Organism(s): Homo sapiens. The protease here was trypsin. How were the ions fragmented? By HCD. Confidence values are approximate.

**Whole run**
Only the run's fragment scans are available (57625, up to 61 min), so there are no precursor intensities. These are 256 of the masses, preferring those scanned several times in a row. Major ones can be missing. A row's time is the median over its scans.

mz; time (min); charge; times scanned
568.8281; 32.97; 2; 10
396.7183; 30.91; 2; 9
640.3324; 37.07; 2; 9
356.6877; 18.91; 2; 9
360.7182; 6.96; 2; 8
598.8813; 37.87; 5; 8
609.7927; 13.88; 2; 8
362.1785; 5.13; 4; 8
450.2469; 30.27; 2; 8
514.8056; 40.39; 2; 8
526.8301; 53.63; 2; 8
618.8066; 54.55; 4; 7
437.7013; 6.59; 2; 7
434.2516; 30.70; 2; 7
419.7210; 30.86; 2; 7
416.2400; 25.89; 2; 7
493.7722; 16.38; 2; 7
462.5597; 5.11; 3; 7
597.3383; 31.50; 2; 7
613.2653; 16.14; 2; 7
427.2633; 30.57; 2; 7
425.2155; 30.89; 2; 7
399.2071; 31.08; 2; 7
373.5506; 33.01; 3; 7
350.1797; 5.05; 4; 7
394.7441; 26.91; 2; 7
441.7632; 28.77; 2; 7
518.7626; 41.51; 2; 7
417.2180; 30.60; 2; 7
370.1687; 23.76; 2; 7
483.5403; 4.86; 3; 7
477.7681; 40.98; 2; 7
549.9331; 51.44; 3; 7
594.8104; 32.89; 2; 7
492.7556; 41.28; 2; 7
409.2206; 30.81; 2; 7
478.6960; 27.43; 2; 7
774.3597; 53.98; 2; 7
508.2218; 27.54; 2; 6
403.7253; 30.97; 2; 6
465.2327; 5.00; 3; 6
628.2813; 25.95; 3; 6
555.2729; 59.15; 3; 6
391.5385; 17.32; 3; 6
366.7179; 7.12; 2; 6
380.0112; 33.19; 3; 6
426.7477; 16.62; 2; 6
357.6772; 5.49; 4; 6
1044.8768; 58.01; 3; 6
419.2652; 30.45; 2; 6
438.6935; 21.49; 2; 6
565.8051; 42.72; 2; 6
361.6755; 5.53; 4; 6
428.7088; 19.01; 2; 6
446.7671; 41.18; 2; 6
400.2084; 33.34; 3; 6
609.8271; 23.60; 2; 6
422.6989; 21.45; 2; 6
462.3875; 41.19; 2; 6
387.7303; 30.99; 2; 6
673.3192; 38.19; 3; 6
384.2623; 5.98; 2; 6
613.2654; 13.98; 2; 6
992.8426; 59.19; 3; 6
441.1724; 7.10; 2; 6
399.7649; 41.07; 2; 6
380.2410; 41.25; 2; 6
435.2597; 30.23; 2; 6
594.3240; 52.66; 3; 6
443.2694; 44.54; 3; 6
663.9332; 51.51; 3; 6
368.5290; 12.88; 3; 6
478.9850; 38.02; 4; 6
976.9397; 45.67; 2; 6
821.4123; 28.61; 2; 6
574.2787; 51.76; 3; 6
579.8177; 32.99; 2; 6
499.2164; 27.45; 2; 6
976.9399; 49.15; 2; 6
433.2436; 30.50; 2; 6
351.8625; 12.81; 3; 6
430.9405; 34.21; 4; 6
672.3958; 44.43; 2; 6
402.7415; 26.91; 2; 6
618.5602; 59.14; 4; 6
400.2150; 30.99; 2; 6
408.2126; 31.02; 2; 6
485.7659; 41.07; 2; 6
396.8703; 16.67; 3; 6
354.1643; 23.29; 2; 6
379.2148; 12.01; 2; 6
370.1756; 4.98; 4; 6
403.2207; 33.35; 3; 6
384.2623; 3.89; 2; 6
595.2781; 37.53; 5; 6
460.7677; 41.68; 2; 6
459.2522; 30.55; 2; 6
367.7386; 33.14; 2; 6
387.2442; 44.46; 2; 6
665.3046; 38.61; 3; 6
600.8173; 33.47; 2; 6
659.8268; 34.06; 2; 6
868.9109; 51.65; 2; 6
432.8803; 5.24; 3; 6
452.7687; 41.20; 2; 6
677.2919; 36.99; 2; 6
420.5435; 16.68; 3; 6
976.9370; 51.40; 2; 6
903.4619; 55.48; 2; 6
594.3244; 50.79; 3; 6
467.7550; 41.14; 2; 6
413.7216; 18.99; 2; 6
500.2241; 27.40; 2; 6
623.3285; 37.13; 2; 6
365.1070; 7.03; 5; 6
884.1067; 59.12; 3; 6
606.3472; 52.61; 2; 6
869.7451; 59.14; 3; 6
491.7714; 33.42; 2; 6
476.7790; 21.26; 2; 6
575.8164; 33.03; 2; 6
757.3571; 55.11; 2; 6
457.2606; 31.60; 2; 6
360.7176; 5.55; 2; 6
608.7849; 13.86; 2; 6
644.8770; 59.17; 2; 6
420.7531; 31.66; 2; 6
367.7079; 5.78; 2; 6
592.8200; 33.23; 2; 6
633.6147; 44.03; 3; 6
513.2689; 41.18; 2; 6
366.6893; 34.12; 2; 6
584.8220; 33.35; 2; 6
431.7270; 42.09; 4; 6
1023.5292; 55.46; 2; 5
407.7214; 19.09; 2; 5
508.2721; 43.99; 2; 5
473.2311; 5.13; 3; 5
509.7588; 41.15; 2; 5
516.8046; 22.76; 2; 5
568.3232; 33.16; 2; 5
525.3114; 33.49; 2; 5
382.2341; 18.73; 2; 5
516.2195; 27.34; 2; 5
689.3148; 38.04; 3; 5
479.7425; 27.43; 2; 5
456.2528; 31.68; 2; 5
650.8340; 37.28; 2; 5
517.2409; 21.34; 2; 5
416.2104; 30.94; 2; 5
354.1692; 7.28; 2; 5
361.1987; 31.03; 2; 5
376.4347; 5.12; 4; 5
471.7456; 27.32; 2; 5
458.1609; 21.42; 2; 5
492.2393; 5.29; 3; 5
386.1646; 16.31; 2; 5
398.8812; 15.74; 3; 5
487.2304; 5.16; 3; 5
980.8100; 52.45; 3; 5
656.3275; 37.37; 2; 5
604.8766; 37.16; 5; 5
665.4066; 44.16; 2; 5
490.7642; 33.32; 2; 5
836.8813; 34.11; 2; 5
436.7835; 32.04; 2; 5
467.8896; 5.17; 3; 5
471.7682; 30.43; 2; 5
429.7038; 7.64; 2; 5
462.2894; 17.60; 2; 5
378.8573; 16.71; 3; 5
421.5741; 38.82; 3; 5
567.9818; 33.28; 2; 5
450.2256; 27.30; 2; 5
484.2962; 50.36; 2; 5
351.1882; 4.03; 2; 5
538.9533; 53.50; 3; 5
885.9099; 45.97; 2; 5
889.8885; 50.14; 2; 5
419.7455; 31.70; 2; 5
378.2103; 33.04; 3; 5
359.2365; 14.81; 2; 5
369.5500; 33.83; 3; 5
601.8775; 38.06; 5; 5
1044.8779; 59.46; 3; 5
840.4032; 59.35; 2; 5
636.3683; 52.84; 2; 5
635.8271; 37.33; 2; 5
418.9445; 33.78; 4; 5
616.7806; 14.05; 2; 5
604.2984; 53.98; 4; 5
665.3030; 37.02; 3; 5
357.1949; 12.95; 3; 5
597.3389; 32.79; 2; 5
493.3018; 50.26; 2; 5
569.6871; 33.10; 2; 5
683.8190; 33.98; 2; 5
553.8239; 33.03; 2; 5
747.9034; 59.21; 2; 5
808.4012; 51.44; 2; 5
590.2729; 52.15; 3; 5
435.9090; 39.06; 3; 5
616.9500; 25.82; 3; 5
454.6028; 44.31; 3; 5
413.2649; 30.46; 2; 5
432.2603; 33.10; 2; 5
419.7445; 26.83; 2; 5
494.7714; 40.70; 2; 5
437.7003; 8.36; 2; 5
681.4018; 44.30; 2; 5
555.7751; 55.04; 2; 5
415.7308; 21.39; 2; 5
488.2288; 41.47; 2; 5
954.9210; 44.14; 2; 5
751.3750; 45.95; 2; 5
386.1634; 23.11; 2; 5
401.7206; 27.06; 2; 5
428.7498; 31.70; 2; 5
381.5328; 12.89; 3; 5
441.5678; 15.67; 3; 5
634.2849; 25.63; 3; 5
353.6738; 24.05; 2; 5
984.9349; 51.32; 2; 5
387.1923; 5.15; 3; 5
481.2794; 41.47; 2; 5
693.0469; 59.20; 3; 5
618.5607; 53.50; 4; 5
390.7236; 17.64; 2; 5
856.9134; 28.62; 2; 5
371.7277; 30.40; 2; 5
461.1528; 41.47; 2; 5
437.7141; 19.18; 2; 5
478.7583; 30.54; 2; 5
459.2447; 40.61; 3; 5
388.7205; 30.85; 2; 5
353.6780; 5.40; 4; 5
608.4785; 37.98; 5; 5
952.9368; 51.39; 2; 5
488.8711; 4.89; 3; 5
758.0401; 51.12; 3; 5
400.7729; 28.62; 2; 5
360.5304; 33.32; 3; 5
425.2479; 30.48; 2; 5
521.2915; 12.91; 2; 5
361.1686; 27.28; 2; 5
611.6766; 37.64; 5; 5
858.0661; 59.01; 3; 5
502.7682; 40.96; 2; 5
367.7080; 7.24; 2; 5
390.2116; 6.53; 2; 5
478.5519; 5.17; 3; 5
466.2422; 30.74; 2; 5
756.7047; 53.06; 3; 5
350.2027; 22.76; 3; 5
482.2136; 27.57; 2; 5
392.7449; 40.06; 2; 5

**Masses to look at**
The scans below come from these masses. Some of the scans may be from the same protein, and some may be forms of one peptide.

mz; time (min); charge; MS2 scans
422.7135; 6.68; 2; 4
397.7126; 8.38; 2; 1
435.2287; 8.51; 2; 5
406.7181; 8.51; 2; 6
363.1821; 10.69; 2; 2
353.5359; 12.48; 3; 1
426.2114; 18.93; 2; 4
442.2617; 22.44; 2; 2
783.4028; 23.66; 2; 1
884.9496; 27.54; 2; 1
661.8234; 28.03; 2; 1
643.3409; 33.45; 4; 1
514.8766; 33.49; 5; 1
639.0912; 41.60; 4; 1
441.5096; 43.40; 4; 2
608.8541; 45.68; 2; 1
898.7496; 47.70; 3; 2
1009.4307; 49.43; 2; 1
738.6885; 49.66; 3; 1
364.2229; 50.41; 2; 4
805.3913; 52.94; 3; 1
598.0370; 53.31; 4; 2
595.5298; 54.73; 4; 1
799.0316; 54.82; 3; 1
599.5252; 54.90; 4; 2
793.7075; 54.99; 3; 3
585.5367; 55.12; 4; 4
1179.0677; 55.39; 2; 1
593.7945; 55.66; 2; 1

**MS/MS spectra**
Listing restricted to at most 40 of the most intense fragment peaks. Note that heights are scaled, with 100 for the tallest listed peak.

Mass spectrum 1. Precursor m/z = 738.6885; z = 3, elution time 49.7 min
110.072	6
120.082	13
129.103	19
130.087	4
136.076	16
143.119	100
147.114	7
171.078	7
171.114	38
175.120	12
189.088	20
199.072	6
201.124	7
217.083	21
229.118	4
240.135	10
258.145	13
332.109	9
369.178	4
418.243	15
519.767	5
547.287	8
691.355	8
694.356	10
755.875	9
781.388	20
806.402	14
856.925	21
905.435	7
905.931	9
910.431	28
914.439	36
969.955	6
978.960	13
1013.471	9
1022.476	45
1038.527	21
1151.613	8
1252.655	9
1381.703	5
Peak identities: -
Candidates: unassigned

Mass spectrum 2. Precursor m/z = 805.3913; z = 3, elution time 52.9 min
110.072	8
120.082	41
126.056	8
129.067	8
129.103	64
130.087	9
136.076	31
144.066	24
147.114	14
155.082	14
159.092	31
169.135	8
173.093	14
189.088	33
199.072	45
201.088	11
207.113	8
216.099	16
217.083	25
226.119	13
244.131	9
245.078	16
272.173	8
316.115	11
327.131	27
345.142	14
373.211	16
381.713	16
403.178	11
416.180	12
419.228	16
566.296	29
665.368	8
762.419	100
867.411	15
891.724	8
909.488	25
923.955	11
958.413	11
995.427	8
Peak identities: 147.114 (y1); 373.211 (y3); 867.411 (y15^2); 923.955 (y16^2); 129.103 (y1-18); 130.087 (y1-17); 403.178 (b3-18); 207.113 (a2); 110.072 (H immonium); 120.082 (F immonium); 159.092 (W immonium)
Candidates:
1. FSWFIDDVEVHTAQTH(+57.02)APEK (confidence 15%)
2. FSWFIDDVEVH(+57.02)TAQTHAPEK (confidence 15%)
3. FSWFIDDVE(+57.02)VHTAQTHAPEK (confidence 5%)

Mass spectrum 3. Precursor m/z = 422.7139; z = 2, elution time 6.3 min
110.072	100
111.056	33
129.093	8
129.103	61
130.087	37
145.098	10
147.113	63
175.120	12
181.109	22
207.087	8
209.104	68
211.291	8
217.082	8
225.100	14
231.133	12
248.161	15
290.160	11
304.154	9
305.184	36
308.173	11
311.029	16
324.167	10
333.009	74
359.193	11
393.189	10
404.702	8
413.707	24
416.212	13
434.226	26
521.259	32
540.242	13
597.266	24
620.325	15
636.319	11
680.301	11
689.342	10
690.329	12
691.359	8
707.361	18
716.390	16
Peak identities: 147.113 (y1); 248.161 (y2); 305.184 (y3); 434.226 (y4); 521.259 (y5); 620.325 (y6); 691.359 (y7); 225.100 (b2); 324.167 (b3); 540.242 (b5); 597.266 (b6); 129.103 (y1-18); 130.087 (y1-17); 231.133 (y2-17); 416.212 (y4-18); 209.104 (y4-17^2); 207.087 (b2-18); 393.189 (b4-18); 680.301 (b7-18); 413.707 (prec-18^2); 217.082 (SE internal); 110.072 (H immonium)
Candidates:
1. H(+15.99)AVSEGTK (confidence 55%)

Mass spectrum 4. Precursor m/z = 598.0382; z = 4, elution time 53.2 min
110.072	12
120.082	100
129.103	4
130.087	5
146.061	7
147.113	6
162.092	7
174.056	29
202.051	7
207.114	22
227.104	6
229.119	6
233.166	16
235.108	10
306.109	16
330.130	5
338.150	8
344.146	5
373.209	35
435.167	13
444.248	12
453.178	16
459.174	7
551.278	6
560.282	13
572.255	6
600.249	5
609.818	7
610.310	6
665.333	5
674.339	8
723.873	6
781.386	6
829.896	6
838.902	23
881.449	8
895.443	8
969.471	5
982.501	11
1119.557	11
Peak identities: 147.113 (y1); 373.209 (y3); 444.248 (y4); 881.449 (y8); 982.501 (y9); 1119.557 (y10); 560.282 (y10^2); 609.818 (y11^2); 674.339 (y12^2); 723.873 (y13^2); 781.386 (y14^2); 838.902 (y15^2); 895.443 (y16^2); 235.108 (b2); 453.178 (b3); 600.249 (b4); 129.103 (y1-18); 130.087 (y1-17); 665.333 (y6-17); 551.278 (y10-18^2); 829.896 (y15-18^2); 435.167 (b3-18); 207.114 (a2); 572.255 (a4); 227.104 (PE internal); 229.119 (ID internal); 306.109 (SW(+31.99) internal); 330.130 (DDV internal); 344.146 (IDD internal); 459.174 (DDVE internal); 110.072 (H immonium); 120.082 (F immonium)
Candidates:
1. FSW(+31.99)FIDDVEVHTAQTHAPEK (confidence 90%)

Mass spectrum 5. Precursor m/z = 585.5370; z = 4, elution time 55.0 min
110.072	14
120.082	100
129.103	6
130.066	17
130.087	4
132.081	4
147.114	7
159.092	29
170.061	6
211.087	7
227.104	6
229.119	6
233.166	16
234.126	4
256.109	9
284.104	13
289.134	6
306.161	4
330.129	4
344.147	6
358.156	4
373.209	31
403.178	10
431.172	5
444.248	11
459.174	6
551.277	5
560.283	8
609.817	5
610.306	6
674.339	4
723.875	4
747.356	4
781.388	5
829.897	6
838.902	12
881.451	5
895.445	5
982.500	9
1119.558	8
Against scan 4, the neutral mass is about 50.00 Da lighter. The peaks in common include that scan's y10, y10^2, y11^2, y12^2, y13^2, y14^2, y15^2 and y16^2. Shifted by that mass: that scan's b3 to 403.178.
Peak identities: 147.114 (y1); 373.209 (y3); 444.248 (y4); 881.451 (y8); 982.500 (y9); 1119.558 (y10); 560.283 (y10^2); 609.817 (y11^2); 674.339 (y12^2); 723.875 (y13^2); 781.388 (y14^2); 838.902 (y15^2); 895.445 (y16^2); 403.178 (b3); 129.103 (y1-18); 130.087 (y1-17); 551.277 (y10-18^2); 829.897 (y15-18^2); 227.104 (PE internal); 229.119 (ID internal); 256.109 (S(-18.01)W internal); 330.129 (DDV internal); 344.147 (IDD internal); 459.174 (DDVE internal); 110.072 (H immonium); 120.082 (F immonium); 159.092 (W immonium)
Candidates:
1. FS(-18.01)WFIDDVEVHTAQTHAPEK (confidence 75%)
2. FSWFID(-18.01)DVEVHTAQTHAPEK (confidence 10%)

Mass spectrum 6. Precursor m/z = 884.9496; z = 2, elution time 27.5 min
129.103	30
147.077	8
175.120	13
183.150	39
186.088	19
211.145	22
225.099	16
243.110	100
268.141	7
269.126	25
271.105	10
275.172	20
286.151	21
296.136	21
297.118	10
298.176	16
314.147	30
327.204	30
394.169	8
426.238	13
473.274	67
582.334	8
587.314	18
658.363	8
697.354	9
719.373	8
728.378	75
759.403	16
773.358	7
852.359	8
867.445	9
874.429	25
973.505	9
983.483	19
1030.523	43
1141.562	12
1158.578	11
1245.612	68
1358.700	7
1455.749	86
Peak identities: 147.077 (y1); 275.172 (y2); 473.274 (y4); 587.314 (y5); 759.403 (y7); 874.429 (y8); 973.505 (y9); 1030.523 (y10); 1158.578 (y11); 1245.612 (y12); 1358.700 (y13); 1455.749 (y14); 728.378 (y14^2); 186.088 (b2); 243.110 (b3); 314.147 (b4); 1141.562 (y11-17); 719.373 (y14-18^2); 225.099 (b3-18); 296.136 (b4-18); 297.118 (b4-17); 286.151 (a4); 183.150 (PI-28 internal); 211.145 (PI internal); 298.176 (PIS internal); 327.204 (PTK internal); 426.238 (PISQ internal)
Candidates:
1. ANGAPISQGVDTANPTKQ (confidence 99%)

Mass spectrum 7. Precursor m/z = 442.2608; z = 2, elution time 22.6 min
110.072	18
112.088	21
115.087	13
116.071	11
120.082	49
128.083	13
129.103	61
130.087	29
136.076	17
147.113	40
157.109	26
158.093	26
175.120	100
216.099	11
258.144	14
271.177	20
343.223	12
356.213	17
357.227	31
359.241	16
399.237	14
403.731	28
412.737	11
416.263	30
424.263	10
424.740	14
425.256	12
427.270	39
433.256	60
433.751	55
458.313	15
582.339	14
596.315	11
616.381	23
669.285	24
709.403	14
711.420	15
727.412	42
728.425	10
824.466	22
Peak identities: 175.120 (y1); 416.263 (y3); 727.412 (y6); 596.315 (b5); 709.403 (b6); 157.109 (y1-18); 158.093 (y1-17); 271.177 (y2-17); 399.237 (y3-17); 433.256 (prec-18^2); 433.751 (prec-17^2); 112.088 (R-17 immonium)
Candidates:
1. RPVDQLR (confidence 95%)

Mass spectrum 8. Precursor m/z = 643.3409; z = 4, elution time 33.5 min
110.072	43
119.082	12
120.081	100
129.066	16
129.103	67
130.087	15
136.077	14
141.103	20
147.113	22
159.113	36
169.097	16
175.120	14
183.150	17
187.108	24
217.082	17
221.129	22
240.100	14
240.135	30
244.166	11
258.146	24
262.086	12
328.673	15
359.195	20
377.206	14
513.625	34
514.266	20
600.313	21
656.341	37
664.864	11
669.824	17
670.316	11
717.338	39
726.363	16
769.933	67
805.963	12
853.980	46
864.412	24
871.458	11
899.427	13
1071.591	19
Peak identities: 175.120 (y1); 656.341 (y6); 328.673 (y6^2); 871.458 (y8); 1071.591 (y10); 664.864 (y12^2); 769.933 (y14^2); 513.625 (y14^3); 853.980 (y16^2); 717.338 (b7); 864.412 (b8); 129.066 (GA internal); 141.103 (PA-28 internal); 169.097 (PA internal); 240.135 (EK-18 internal); 258.146 (EK internal); 120.081 (F immonium)
Candidates:
1. C(+57.02)KVNSGAFPAPIEKSISKPEGTPR (confidence 90%)

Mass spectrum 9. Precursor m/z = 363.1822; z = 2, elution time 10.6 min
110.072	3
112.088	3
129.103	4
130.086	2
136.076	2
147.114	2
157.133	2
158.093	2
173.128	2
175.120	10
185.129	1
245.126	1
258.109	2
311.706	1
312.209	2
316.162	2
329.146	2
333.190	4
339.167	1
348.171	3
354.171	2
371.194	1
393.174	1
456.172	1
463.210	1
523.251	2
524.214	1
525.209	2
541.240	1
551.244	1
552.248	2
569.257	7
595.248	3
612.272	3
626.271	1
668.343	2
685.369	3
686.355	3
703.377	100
Peak identities: 175.120 (y1); 333.190 (y3); 541.240 (y5); 612.272 (y6); 185.129 (b2); 393.174 (b4); 551.244 (b6); 158.093 (y1-17); 245.126 (y2-17); 316.162 (y3-17); 524.214 (y5-17); 595.248 (y6-17); 157.133 (a2); 523.251 (a6); 112.088 (R-17 immonium)
Candidates:
1. IAGEASR + a sodium ion in place of a proton (+21.982 Da) (site open) (confidence 90%)

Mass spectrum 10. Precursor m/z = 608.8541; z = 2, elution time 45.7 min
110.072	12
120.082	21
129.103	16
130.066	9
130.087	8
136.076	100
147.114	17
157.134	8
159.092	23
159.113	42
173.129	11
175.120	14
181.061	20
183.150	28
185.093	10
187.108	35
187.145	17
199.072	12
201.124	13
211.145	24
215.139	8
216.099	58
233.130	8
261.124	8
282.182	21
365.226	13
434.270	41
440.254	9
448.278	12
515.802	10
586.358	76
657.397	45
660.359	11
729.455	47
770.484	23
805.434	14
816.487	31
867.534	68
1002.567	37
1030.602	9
Peak identities: 147.114 (y1); 586.358 (y6); 657.397 (y7); 770.484 (y8); 867.534 (y9); 434.270 (y9^2); 1030.602 (y10); 515.802 (y10^2); 187.108 (b2); 129.103 (y1-18); 130.087 (y1-17); 159.113 (a2); 183.150 (PL-28 internal); 211.145 (PL internal); 233.130 (YP-28 internal); 261.124 (YP internal); 282.182 (PLA internal); 440.254 (PGTAL internal); 136.076 (Y immonium)
Candidates:
1. SVYPLAPGTALK (confidence 99%)

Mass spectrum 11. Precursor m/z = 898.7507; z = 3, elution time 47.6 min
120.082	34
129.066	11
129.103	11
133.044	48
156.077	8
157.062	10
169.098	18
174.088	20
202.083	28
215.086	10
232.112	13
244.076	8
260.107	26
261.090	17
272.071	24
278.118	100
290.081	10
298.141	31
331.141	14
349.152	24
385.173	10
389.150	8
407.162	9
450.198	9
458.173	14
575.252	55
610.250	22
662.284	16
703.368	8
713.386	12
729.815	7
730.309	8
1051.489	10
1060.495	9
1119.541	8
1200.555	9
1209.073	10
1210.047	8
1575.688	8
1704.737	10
Peak identities: 278.118 (y2); 407.162 (y3); 575.252 (y5); 662.284 (y6); 1119.541 (y10); 202.083 (b2); 349.152 (b3); 450.198 (b4); 1575.688 (b14); 1704.737 (b15); 1060.495 (b19^2); 260.107 (y2-18); 389.150 (y3-18); 331.141 (b3-18); 729.815 (b13-18^2); 730.309 (b13-17^2); 1051.489 (b19-18^2); 1200.555 (b22-17^2); 174.088 (a2); 169.098 (PA internal); 272.071 (EC(+57.02)-18 internal); 290.081 (EC(+57.02) internal); 298.141 (PAE internal); 385.173 (SPAE internal); 458.173 (PAEC(+57.02) internal); 120.082 (F immonium); 133.044 (C(cam) immonium)
Candidates:
1. NSFTC(+57.02)QVTHEGNTVEKSLSPAEC(+57.02)V (confidence 90%)

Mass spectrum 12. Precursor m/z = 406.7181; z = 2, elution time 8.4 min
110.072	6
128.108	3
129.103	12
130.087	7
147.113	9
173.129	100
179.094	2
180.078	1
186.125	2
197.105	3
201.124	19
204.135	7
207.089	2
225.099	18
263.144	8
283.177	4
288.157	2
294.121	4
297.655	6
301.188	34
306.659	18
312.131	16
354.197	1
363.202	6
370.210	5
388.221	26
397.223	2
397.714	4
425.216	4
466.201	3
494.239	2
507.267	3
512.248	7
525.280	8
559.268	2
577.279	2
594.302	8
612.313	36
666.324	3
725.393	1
Peak identities: 147.113 (y1); 204.135 (y2); 301.188 (y3); 388.221 (y4); 525.280 (y5); 263.144 (y5^2); 612.313 (y6); 306.659 (y6^2); 725.393 (y7); 363.202 (y7^2); 201.124 (b2); 288.157 (b3); 425.216 (b4); 512.248 (b5); 666.324 (b7); 129.103 (y1-18); 130.087 (y1-17); 186.125 (y2-18); 283.177 (y3-18); 370.210 (y4-18); 507.267 (y5-18); 594.302 (y6-18); 297.655 (y6-18^2); 354.197 (y7-18^2); 494.239 (b5-18); 173.129 (a2); 397.223 (a4); 397.714 (prec-18^2); 197.105 (SH-28 internal); 207.089 (SH-18 internal); 225.099 (SH internal); 294.121 (SHS-18 internal); 312.131 (SHS internal); 110.072 (H immonium)
Candidates:
1. SLSHSPGK (confidence 99%)

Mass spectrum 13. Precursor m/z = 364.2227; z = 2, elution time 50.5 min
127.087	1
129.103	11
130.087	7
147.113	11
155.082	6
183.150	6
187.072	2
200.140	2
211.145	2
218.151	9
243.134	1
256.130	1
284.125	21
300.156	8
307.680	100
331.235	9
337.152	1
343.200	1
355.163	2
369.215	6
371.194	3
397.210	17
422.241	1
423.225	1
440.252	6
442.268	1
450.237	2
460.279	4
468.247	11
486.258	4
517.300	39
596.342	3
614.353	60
Peak identities: 147.113 (y1); 218.151 (y2); 331.235 (y3); 460.279 (y4); 517.300 (y5); 614.353 (y6); 307.680 (y6^2); 211.145 (b2); 397.210 (b4); 129.103 (y1-18); 130.087 (y1-17); 200.140 (y2-18); 442.268 (y4-18); 596.342 (y6-18); 183.150 (a2); 369.215 (a4); 127.087 (PG-28 internal); 155.082 (PG internal); 187.072 (GE internal); 243.134 (EL internal); 284.125 (PGE internal); 300.156 (GEL internal); 371.194 (GELA internal); 468.247 (PGELA internal)
Candidates:
1. LPGELAK (confidence 99%)

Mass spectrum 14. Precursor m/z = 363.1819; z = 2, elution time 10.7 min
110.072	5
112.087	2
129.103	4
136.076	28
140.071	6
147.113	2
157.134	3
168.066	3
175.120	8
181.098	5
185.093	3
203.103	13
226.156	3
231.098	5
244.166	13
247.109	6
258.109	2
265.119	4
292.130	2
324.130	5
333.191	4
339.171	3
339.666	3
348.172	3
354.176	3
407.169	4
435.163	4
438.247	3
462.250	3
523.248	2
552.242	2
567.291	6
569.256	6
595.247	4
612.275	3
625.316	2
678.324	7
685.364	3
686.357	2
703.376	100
Peak identities: 175.120 (y1); 333.191 (y3); 612.275 (y6); 595.247 (y6-17); 157.134 (a2); 354.176 (prec-18^2); 112.087 (R-17 immonium)
Candidates:
1. IAGEASR + a sodium ion in place of a proton (+21.982 Da) (site open) (confidence 40%)

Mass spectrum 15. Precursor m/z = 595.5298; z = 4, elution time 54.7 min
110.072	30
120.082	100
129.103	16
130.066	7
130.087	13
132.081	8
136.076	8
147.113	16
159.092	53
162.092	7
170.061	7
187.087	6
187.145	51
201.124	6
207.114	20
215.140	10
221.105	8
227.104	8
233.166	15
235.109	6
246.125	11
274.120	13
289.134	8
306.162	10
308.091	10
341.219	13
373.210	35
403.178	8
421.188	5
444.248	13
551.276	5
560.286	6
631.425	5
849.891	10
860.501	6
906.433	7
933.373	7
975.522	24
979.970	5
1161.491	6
Compared with scan 4, this peptide measures about 10.03 Da lighter. Recurring here: scan 4's b2, y1, y3, y4 and y10^2.
Peak identities: 147.113 (y1); 373.210 (y3); 444.248 (y4); 560.286 (y10^2); 849.891 (y15^2); 906.433 (y16^2); 979.970 (y17^2); 235.109 (b2); 421.188 (b3); 933.373 (b7); 1161.491 (b9); 129.103 (y1-18); 130.087 (y1-17); 551.276 (y10-18^2); 403.178 (b3-18); 207.114 (a2); 227.104 (PE internal); 246.125 (SW-28 internal); 274.120 (SW internal); 110.072 (H immonium); 120.082 (F immonium); 159.092 (W immonium)
Candidates:
1. FSWFIDDVEVHTAQTHAPEK with a sodium ion in place of a proton (+21.982 Da) (unlocalised) (confidence 90%)

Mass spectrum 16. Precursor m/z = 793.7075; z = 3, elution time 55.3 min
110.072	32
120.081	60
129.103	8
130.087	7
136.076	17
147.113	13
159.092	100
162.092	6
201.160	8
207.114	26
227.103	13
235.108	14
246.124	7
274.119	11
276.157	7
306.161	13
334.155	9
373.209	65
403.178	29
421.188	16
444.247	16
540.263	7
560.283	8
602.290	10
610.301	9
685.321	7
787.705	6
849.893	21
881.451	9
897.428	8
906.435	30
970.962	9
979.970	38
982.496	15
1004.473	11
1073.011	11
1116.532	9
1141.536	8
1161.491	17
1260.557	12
The same neutral mass as scan 15, in a different charge state. A modification may sit on another residue here, which would move the fragments between the two sites. Recurring here: scan 15's b9, y1, y3, y4, y10^2, y15^2, y16^2 and y17^2.
Peak identities: 147.113 (y1); 276.157 (y2); 373.209 (y3); 444.247 (y4); 881.451 (y8); 982.496 (y9); 560.283 (y10^2); 849.893 (y15^2); 906.435 (y16^2); 979.970 (y17^2); 1073.011 (y18^2); 1116.532 (y19^2); 235.108 (b2); 421.188 (b3); 1161.491 (b9); 1260.557 (b10); 129.103 (y1-18); 130.087 (y1-17); 897.428 (y16-18^2); 970.962 (y17-18^2); 403.178 (b3-18); 207.114 (a2); 787.705 (prec-18^3); 227.103 (PE internal); 246.124 (SW-28 internal); 274.119 (SW internal); 306.161 (WF-28 internal); 334.155 (WF internal); 110.072 (H immonium); 120.081 (F immonium); 159.092 (W immonium)
Candidates:
1. FSWFIDDVEVHTAQTHAPEK, carrying a sodium ion in place of a proton (+21.982 Da) at an undetermined site (confidence 90%)

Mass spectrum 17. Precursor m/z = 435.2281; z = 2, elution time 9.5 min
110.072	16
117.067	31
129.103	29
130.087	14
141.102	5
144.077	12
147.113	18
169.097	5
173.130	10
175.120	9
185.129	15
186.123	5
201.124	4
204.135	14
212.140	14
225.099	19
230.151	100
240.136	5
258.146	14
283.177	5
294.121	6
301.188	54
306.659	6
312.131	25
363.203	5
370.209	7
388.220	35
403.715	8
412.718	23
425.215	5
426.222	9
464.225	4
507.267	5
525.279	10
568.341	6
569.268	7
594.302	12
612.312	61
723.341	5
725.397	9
Relative to scan 12, this peptide measures about 57.02 Da heavier. The peaks in common include that scan's y2, y3, y4, y5, y6, y6^2, y7 and y7^2. Shifted by that mass: scan 12's b2 to 258.146, b5 to 569.268, b7 to 723.341.
Peak identities: 147.113 (y1); 204.135 (y2); 301.188 (y3); 388.220 (y4); 525.279 (y5); 612.312 (y6); 306.659 (y6^2); 725.397 (y7); 363.203 (y7^2); 258.146 (b2); 569.268 (b5); 723.341 (b7); 129.103 (y1-18); 130.087 (y1-17); 186.123 (y2-18); 283.177 (y3-18); 370.209 (y4-18); 507.267 (y5-18); 594.302 (y6-18); 240.136 (b2-18); 464.225 (b4-18); 117.067 (a1); 230.151 (a2); 426.222 (prec-18^2); 173.130 (LS-28 internal); 201.124 (LS internal); 225.099 (SH internal); 294.121 (SHS-18 internal); 312.131 (SHS internal); 425.215 (LSHS internal); 110.072 (H immonium)
Candidates:
1. (+57.02)-SLSHSPGK (confidence 90%)

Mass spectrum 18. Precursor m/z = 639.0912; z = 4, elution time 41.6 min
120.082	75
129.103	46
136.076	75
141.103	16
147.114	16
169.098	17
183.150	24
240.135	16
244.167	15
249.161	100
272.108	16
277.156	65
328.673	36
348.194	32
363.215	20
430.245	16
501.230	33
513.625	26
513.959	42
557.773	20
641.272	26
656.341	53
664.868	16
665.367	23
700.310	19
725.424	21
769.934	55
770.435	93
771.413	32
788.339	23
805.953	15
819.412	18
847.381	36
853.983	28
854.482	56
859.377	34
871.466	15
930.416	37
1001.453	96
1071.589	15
Peak identities: 430.245 (y4); 656.341 (y6); 328.673 (y6^2); 871.466 (y8); 1071.589 (y10); 664.868 (y12^2); 769.934 (y14^2); 513.625 (y14^3); 853.983 (y16^2); 272.108 (b2); 700.310 (b7); 847.381 (b8); 120.082 (F immonium); 513.959 (y14^3+i); 665.367 (y12^2+i); 770.435 (y14^2+i); 854.482 (y16^2+i)
Candidates:
1. C(+39.99)KVNSGAFPAPIEKSISKPEGTPR (confidence 40%)

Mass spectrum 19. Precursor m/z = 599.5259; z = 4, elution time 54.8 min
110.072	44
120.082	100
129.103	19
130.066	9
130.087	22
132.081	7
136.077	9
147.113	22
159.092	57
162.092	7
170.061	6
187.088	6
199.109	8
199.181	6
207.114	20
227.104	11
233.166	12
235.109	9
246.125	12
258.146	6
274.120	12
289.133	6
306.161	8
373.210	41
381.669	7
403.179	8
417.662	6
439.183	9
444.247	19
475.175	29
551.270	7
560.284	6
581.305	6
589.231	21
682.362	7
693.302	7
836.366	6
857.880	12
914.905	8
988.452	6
Peak identities: 147.113 (y1); 373.210 (y3); 444.247 (y4); 581.305 (y5); 560.284 (y10^2); 857.880 (y15^2); 235.109 (b2); 129.103 (y1-18); 130.087 (y1-17); 258.146 (y2-18); 403.179 (b3-18); 207.114 (a2); 199.109 (PE-28 internal); 227.104 (PE internal); 246.125 (SW-28 internal); 274.120 (SW internal); 110.072 (H immonium); 120.082 (F immonium); 159.092 (W immonium)
Candidates:
1. FSWFIDDVEVHTAQTHAPEK and a calcium ion in place of two protons (+37.947 Da), position not fixed by the fragments (confidence 40%)

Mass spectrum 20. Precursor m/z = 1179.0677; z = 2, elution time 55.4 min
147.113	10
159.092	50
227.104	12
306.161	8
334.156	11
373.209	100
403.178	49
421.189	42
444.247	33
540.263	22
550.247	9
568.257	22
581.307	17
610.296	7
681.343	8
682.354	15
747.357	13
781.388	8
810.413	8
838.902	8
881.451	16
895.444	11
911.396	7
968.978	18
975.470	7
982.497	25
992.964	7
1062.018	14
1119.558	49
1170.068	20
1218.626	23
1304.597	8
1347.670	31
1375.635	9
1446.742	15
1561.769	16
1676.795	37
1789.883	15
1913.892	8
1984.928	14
Against scan 15, this peptide measures about 21.97 Da lighter. Recurring here: scan 15's b3, y1, y3 and y4. Moved by the same mass, divided by the ion's charge: scan 15's b7 to 911.396, y15^2 to 838.902, y16^2 to 895.444, y17^2 to 968.978.
Peak identities: 147.113 (y1); 373.209 (y3); 444.247 (y4); 581.307 (y5); 682.354 (y6); 810.413 (y7); 881.451 (y8); 982.497 (y9); 1119.558 (y10); 1218.626 (y11); 1347.670 (y12); 1446.742 (y13); 1561.769 (y14); 781.388 (y14^2); 1676.795 (y15); 838.902 (y15^2); 1789.883 (y16); 895.444 (y16^2); 968.978 (y17^2); 1062.018 (y18^2); 421.189 (b3); 568.257 (b4); 681.343 (b5); 911.396 (b7); 1375.635 (b11); 1913.892 (b16); 1984.928 (b17); 992.964 (b17^2); 403.178 (b3-18); 550.247 (b4-18); 540.263 (a4); 1170.068 (prec-18^2); 227.104 (PE internal); 306.161 (WF-28 internal); 334.156 (WF internal); 159.092 (W immonium)
Candidates:
1. FSWFIDDVEVHTAQTHAPEK (confidence 99%)

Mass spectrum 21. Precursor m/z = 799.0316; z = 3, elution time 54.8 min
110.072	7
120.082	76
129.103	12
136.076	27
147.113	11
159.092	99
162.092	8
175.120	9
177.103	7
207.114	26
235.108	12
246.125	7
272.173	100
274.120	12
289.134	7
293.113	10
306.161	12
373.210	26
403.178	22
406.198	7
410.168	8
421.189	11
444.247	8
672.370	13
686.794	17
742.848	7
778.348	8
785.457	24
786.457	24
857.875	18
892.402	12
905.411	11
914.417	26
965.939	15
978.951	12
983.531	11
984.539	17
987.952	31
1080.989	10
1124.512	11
Peak identities: 147.113 (y1); 373.210 (y3); 444.247 (y4); 742.848 (y13^2); 857.875 (y15^2); 914.417 (y16^2); 987.952 (y17^2); 1080.989 (y18^2); 1124.512 (y19^2); 235.108 (b2); 421.189 (b3); 129.103 (y1-18); 905.411 (y16-18^2); 978.951 (y17-18^2); 403.178 (b3-18); 207.114 (a2); 246.125 (SW-28 internal); 274.120 (SW internal); 110.072 (H immonium); 120.082 (F immonium); 159.092 (W immonium)
Candidates:
1. FSWFIDDVEVHTAQTHAPEK plus a calcium ion in place of two protons (+37.947 Da), site not determined (confidence 40%)

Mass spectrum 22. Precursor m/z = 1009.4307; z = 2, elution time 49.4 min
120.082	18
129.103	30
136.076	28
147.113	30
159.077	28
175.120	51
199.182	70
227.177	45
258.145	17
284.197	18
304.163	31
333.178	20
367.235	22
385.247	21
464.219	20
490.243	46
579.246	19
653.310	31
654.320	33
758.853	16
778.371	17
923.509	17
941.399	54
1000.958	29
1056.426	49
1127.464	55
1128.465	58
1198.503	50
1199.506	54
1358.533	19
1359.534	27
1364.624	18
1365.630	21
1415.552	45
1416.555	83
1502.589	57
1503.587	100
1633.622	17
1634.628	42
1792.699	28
Peak identities: 175.120 (y1); 304.163 (y2); 490.243 (y3); 653.310 (y4); 941.399 (y6); 1056.426 (y7); 1127.464 (y8); 1198.503 (y9); 1358.533 (y10); 1415.552 (y11); 1502.589 (y12); 1633.622 (y13); 227.177 (b2); 284.197 (b3); 385.247 (b4); 367.235 (b4-18); 199.182 (a2); 159.077 (GT internal); 136.076 (Y immonium); 1128.465 (y8+i); 1199.506 (y9+i); 1359.534 (y10+i); 1503.587 (y12+i)
Candidates:
1. LLGTMSGC(+57.02)AADC(+57.02)QYWER (confidence 90%)

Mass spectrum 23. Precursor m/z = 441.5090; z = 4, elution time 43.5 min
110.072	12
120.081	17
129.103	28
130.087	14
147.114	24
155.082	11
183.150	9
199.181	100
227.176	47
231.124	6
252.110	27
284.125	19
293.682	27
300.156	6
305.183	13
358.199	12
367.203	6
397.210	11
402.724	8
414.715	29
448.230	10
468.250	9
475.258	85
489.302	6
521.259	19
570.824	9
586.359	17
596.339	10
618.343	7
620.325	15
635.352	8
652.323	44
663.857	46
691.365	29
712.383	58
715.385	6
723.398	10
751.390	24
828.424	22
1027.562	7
Peak identities: 147.114 (y1); 305.183 (y3); 521.259 (y5); 620.325 (y6); 691.365 (y7); 828.424 (y8); 414.715 (y8^2); 1027.562 (y10); 570.824 (y11^2); 635.352 (y12^2); 663.857 (y13^2); 712.383 (y14^2); 475.258 (y14^3); 227.176 (b2); 129.103 (y1-18); 130.087 (y1-17); 199.181 (a2); 155.082 (PG internal); 284.125 (PGE internal); 300.156 (GEL internal); 397.210 (LPGE internal); 468.250 (PGELA internal); 596.339 (PGELAK internal); 110.072 (H immonium)
Candidates:
1. LLLPGELAKHAVSEGTK (confidence 99%)

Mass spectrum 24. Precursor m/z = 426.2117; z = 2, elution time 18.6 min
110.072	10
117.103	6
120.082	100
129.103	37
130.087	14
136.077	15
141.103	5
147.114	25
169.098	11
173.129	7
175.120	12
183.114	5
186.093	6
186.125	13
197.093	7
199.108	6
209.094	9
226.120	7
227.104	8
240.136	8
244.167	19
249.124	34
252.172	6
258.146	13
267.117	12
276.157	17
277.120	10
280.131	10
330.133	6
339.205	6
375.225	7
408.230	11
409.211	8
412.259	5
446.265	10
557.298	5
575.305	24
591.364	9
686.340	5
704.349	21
Peak identities: 147.114 (y1); 276.157 (y2); 375.225 (y3); 446.265 (y4); 575.305 (y5); 704.349 (y6); 277.120 (b2); 129.103 (y1-18); 130.087 (y1-17); 258.146 (y2-18); 557.298 (y5-18); 686.340 (y6-18); 249.124 (a2); 330.133 (EEA internal); 120.082 (F immonium)
Candidates:
1. FEEAVEK (confidence 99%)

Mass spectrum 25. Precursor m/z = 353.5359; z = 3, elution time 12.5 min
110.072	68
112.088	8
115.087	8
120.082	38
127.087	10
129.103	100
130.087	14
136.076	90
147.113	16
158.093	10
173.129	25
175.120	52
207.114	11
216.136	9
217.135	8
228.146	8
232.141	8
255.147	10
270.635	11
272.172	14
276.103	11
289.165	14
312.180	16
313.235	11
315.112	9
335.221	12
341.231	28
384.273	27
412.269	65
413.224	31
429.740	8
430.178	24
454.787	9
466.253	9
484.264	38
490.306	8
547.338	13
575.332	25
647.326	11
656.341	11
Peak identities: 175.120 (y1); 312.180 (y2); 413.224 (y3); 207.114 (y3^2); 484.264 (y4); 647.326 (y5); 228.146 (b2); 341.231 (b3); 412.269 (b4); 575.332 (b5); 158.093 (y1-17); 466.253 (y4-18); 313.235 (a3); 384.273 (a4); 547.338 (a5); 110.072 (H immonium); 112.088 (R-17 immonium); 136.076 (Y immonium)
Candidates:
1. RAIAYATHR (confidence 99%)

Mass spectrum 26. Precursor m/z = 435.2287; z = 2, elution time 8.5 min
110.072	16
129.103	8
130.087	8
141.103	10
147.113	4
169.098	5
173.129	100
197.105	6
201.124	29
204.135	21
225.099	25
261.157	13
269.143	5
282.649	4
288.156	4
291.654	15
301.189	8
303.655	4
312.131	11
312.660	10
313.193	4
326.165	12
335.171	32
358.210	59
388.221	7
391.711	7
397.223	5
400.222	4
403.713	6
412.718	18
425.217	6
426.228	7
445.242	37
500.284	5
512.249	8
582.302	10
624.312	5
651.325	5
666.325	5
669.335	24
Peak identities: -
Candidates: no confident match

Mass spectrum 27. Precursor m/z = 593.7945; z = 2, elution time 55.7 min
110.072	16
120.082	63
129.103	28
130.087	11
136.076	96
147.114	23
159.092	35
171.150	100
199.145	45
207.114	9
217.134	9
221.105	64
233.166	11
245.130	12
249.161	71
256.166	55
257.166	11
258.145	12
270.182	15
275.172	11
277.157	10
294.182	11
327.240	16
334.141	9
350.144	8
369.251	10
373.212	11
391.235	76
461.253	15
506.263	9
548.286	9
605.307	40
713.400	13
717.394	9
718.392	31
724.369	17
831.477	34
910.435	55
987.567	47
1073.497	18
Peak identities: 147.114 (y1); 294.182 (y2); 391.235 (y3); 506.263 (y4); 724.369 (y6); 910.435 (y8); 1073.497 (y9); 277.157 (b2); 129.103 (y1-18); 130.087 (y1-17); 249.161 (a2); 217.134 (PF-28 internal); 245.130 (PF internal); 334.141 (GEF internal); 120.082 (F immonium); 136.076 (Y immonium)
Candidates:
1. LYGEFADPFK (confidence 99%)
Further peaks fit a co-eluting peptide: VVGVLLGSWQK, 2+, precursor 593.36. Ions: 199.145 (b2); 256.166 (b3); 275.172 (y2); 461.253 (y3); 548.286 (y4); 605.307 (y5); 718.392 (y6); 831.477 (y7); 987.567 (y9)

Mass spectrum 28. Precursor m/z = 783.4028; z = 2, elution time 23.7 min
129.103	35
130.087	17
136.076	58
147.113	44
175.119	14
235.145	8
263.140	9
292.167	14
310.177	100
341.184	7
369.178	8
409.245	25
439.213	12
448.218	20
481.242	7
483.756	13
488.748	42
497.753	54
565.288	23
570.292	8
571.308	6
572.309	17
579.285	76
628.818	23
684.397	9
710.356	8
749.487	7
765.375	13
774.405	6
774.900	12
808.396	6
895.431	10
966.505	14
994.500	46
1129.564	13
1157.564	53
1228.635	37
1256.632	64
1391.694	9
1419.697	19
Peak identities: 147.113 (y1); 310.177 (y2); 409.245 (y3); 572.309 (y4); 808.396 (b6); 895.431 (b7); 448.218 (b7^2); 994.500 (b8); 497.753 (b8^2); 1157.564 (b9); 579.285 (b9^2); 1256.632 (b10); 628.818 (b10^2); 1419.697 (b11); 710.356 (b11^2); 129.103 (y1-18); 130.087 (y1-17); 292.167 (y2-18); 439.213 (b7-18^2); 488.748 (b8-18^2); 966.505 (a8); 1129.564 (a9); 1228.635 (a10); 1391.694 (a11); 774.405 (prec-18^2); 235.145 (VY-28 internal); 263.140 (VY internal); 136.076 (Y immonium)
Candidates:
1. SRK(+57.02)ESYSVYVYK (confidence 55%)
2. SRKE(+57.02)SYSVYVYK (confidence 10%)

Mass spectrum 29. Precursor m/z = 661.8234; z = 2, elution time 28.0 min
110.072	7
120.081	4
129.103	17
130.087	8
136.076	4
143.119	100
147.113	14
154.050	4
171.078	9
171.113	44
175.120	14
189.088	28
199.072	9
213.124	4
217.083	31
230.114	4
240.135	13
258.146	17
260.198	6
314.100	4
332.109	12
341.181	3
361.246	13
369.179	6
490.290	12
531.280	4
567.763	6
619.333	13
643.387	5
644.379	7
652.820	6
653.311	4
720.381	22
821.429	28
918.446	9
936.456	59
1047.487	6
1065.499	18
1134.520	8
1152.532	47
Peak identities: 147.113 (y1); 260.198 (y2); 361.246 (y3); 490.290 (y4); 619.333 (y5); 720.381 (y6); 821.429 (y7); 936.456 (y8); 1065.499 (y9); 1152.532 (y10); 171.113 (b2); 258.146 (b3); 129.103 (y1-18); 130.087 (y1-17); 918.446 (y8-18); 1047.487 (y9-18); 1134.520 (y10-18); 567.763 (y10-18^2); 240.135 (b3-18); 369.179 (b4-18); 143.119 (a2); 652.820 (prec-18^2); 653.311 (prec-17^2); 189.088 (SE-28 internal); 199.072 (SE-18 internal); 217.083 (SE internal); 314.100 (SED-18 internal); 332.109 (SED internal)
Candidates:
1. GLSEDTTEETLK (confidence 99%)

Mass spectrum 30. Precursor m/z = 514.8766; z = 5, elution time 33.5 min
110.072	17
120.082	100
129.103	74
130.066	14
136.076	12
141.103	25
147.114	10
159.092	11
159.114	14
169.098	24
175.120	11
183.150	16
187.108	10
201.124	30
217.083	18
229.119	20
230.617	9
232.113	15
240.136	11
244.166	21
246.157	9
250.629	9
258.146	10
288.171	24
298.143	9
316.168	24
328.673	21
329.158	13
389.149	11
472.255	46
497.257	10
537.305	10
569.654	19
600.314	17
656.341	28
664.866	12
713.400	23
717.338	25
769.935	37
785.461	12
The same neutral mass as scan 8, in a different charge state and at about the same time. Shared peaks include scan 8's b7, y1, y6, y6^2, y12^2 and y14^2.
Peak identities: 175.120 (y1); 656.341 (y6); 328.673 (y6^2); 664.866 (y12^2); 769.935 (y14^2); 537.305 (y15^3); 569.654 (y16^3); 717.338 (b7); 316.168 (AFP internal); 120.082 (F immonium)
Candidates:
1. C(+57.02)KVNSGAFPAPIEKSISKPEGTPR (confidence 90%)

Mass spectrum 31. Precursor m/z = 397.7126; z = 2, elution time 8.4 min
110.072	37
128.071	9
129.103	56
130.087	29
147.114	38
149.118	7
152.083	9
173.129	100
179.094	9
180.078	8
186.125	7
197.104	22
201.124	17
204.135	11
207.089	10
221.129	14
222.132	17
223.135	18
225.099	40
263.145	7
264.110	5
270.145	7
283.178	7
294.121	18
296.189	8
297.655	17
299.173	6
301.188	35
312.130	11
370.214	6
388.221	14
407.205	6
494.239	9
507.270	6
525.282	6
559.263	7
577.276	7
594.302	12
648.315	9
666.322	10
Compared with scan 12, the neutral mass is about 18.01 Da lighter. Recurring here: scan 12's b2, y1, y2, y3, y4, y5 and y5^2. Shifted by that mass: scan 12's b3 to 270.145, b4 to 407.205, b5 to 494.239, b7 to 648.315, y6 to 594.302.
Peak identities: 147.114 (y1); 204.135 (y2); 301.188 (y3); 388.221 (y4); 525.282 (y5); 263.145 (y5^2); 594.302 (y6); 297.655 (y6^2); 201.124 (b2); 270.145 (b3); 407.205 (b4); 494.239 (b5); 648.315 (b7); 129.103 (y1-18); 130.087 (y1-17); 186.125 (y2-18); 283.178 (y3-18); 370.214 (y4-18); 507.270 (y5-18); 577.276 (y6-17); 173.129 (a2); 179.094 (S(-18.01)H-28 internal); 197.104 (HS-28 internal); 207.089 (S(-18.01)H internal); 225.099 (HS internal); 294.121 (S(-18.01)HS internal); 110.072 (H immonium)
Candidates:
1. SLS(-18.01)HSPGK (confidence 90%)

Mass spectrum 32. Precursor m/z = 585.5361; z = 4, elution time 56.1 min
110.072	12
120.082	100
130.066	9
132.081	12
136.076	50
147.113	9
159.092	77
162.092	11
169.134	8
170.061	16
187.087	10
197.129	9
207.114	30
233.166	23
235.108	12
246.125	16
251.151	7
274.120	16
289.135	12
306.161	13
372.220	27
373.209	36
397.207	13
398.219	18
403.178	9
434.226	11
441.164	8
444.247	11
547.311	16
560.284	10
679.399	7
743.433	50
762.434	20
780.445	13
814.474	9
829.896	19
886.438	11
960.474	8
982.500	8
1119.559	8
Peak identities: 147.113 (y1); 373.209 (y3); 444.247 (y4); 982.500 (y9); 1119.559 (y10); 560.284 (y10^2); 829.896 (y15^2); 886.438 (y16^2); 235.108 (b2); 403.178 (b3-18); 207.114 (a2); 246.125 (SW-28 internal); 274.120 (SW internal); 441.164 (D(-18.01)DVE internal); 110.072 (H immonium); 120.082 (F immonium); 159.092 (W immonium)
Candidates:
1. FSWFID(-18.01)DVEVHTAQTHAPEK (confidence 15%)
2. FSWFIDD(-18.01)VEVHTAQTHAPEK (confidence 15%)
3. FSWFIDDVE(-18.01)VHTAQTHAPEK (confidence 10%)

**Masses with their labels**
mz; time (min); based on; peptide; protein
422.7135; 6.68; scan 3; H(+15.99)AVSEGTK (uncertain); H2BC4 (or a close relative), if the peptide is right
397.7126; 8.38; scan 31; SLS(-18.01)HSPGK; -
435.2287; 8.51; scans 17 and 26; (+57.02)-SLSHSPGK; -
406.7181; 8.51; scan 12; SLSHSPGK; -
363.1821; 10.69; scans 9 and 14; IAGEASR + a sodium ion in place of a proton (+21.982 Da) (site open); H2BC4 (or a close relative)
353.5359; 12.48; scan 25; RAIAYATHR; PSMB8
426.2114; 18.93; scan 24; FEEAVEK; COPA
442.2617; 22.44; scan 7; RPVDQLR; NUP155
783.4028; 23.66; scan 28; SRK(+57.02)ESYSVYVYK (uncertain); H2BC4 (or a close relative), if the peptide is right
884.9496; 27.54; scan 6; ANGAPISQGVDTANPTKQ; -
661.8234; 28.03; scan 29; GLSEDTTEETLK; NCL
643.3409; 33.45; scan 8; C(+57.02)KVNSGAFPAPIEKSISKPEGTPR; -
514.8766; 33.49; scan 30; C(+57.02)KVNSGAFPAPIEKSISKPEGTPR; -
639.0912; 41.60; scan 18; C(+39.99)KVNSGAFPAPIEKSISKPEGTPR (only a guess); -
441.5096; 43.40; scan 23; LLLPGELAKHAVSEGTK; H2BC4 (or a close relative)
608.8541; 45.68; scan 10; SVYPLAPGTALK; -
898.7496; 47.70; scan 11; NSFTC(+57.02)QVTHEGNTVEKSLSPAEC(+57.02)V; -
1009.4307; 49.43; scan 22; LLGTMSGC(+57.02)AADC(+57.02)QYWER; PSMB8
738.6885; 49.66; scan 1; not assigned; -
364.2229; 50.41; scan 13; LPGELAK; H2BC4 (or a close relative)
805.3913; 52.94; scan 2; FSWFIDDVEVHTAQTH(+57.02)APEK (only a guess); -
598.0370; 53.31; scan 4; FSW(+31.99)FIDDVEVHTAQTHAPEK; -
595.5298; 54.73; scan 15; FSWFIDDVEVHTAQTHAPEK + a sodium ion in place of a proton (+21.982 Da) (site open); -
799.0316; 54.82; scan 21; FSWFIDDVEVHTAQTHAPEK and a calcium ion in place of two protons (+37.947 Da), position not fixed by the fragments (only a guess); -
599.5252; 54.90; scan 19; FSWFIDDVEVHTAQTHAPEK plus a calcium ion in place of two protons (+37.947 Da), site not determined (only a guess); -
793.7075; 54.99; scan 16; FSWFIDDVEVHTAQTHAPEK and a sodium ion in place of a proton (+21.982 Da), position not fixed by the fragments; -
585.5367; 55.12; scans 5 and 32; FS(-18.01)WFIDDVEVHTAQTHAPEK (site uncertain); -
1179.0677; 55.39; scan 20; FSWFIDDVEVHTAQTHAPEK; -
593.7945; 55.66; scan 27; LYGEFADPFK; NUP155

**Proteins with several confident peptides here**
- Scans 7 and 27: 2 peptides of Nuclear pore complex protein Nup155 (NUP155, O75694). These scans cover residues 515-521 and 1188-1197 of its 1391 residues.
- Scans 9, 13 and 23: 3 peptides of Histone H2B type 1-C/E/F/G/I (H2BC4, P62807). These scans cover residues 74-80 and 101-117 of its 126 residues. Each could also come from a close relative. Scans 3, 14 and 28 may belong here too.
- Scans 22 and 25: 2 peptides of Proteasome subunit beta type-8 (PSMB8, P28062). These scans cover residues 113-129 and 230-238 of its 276 residues.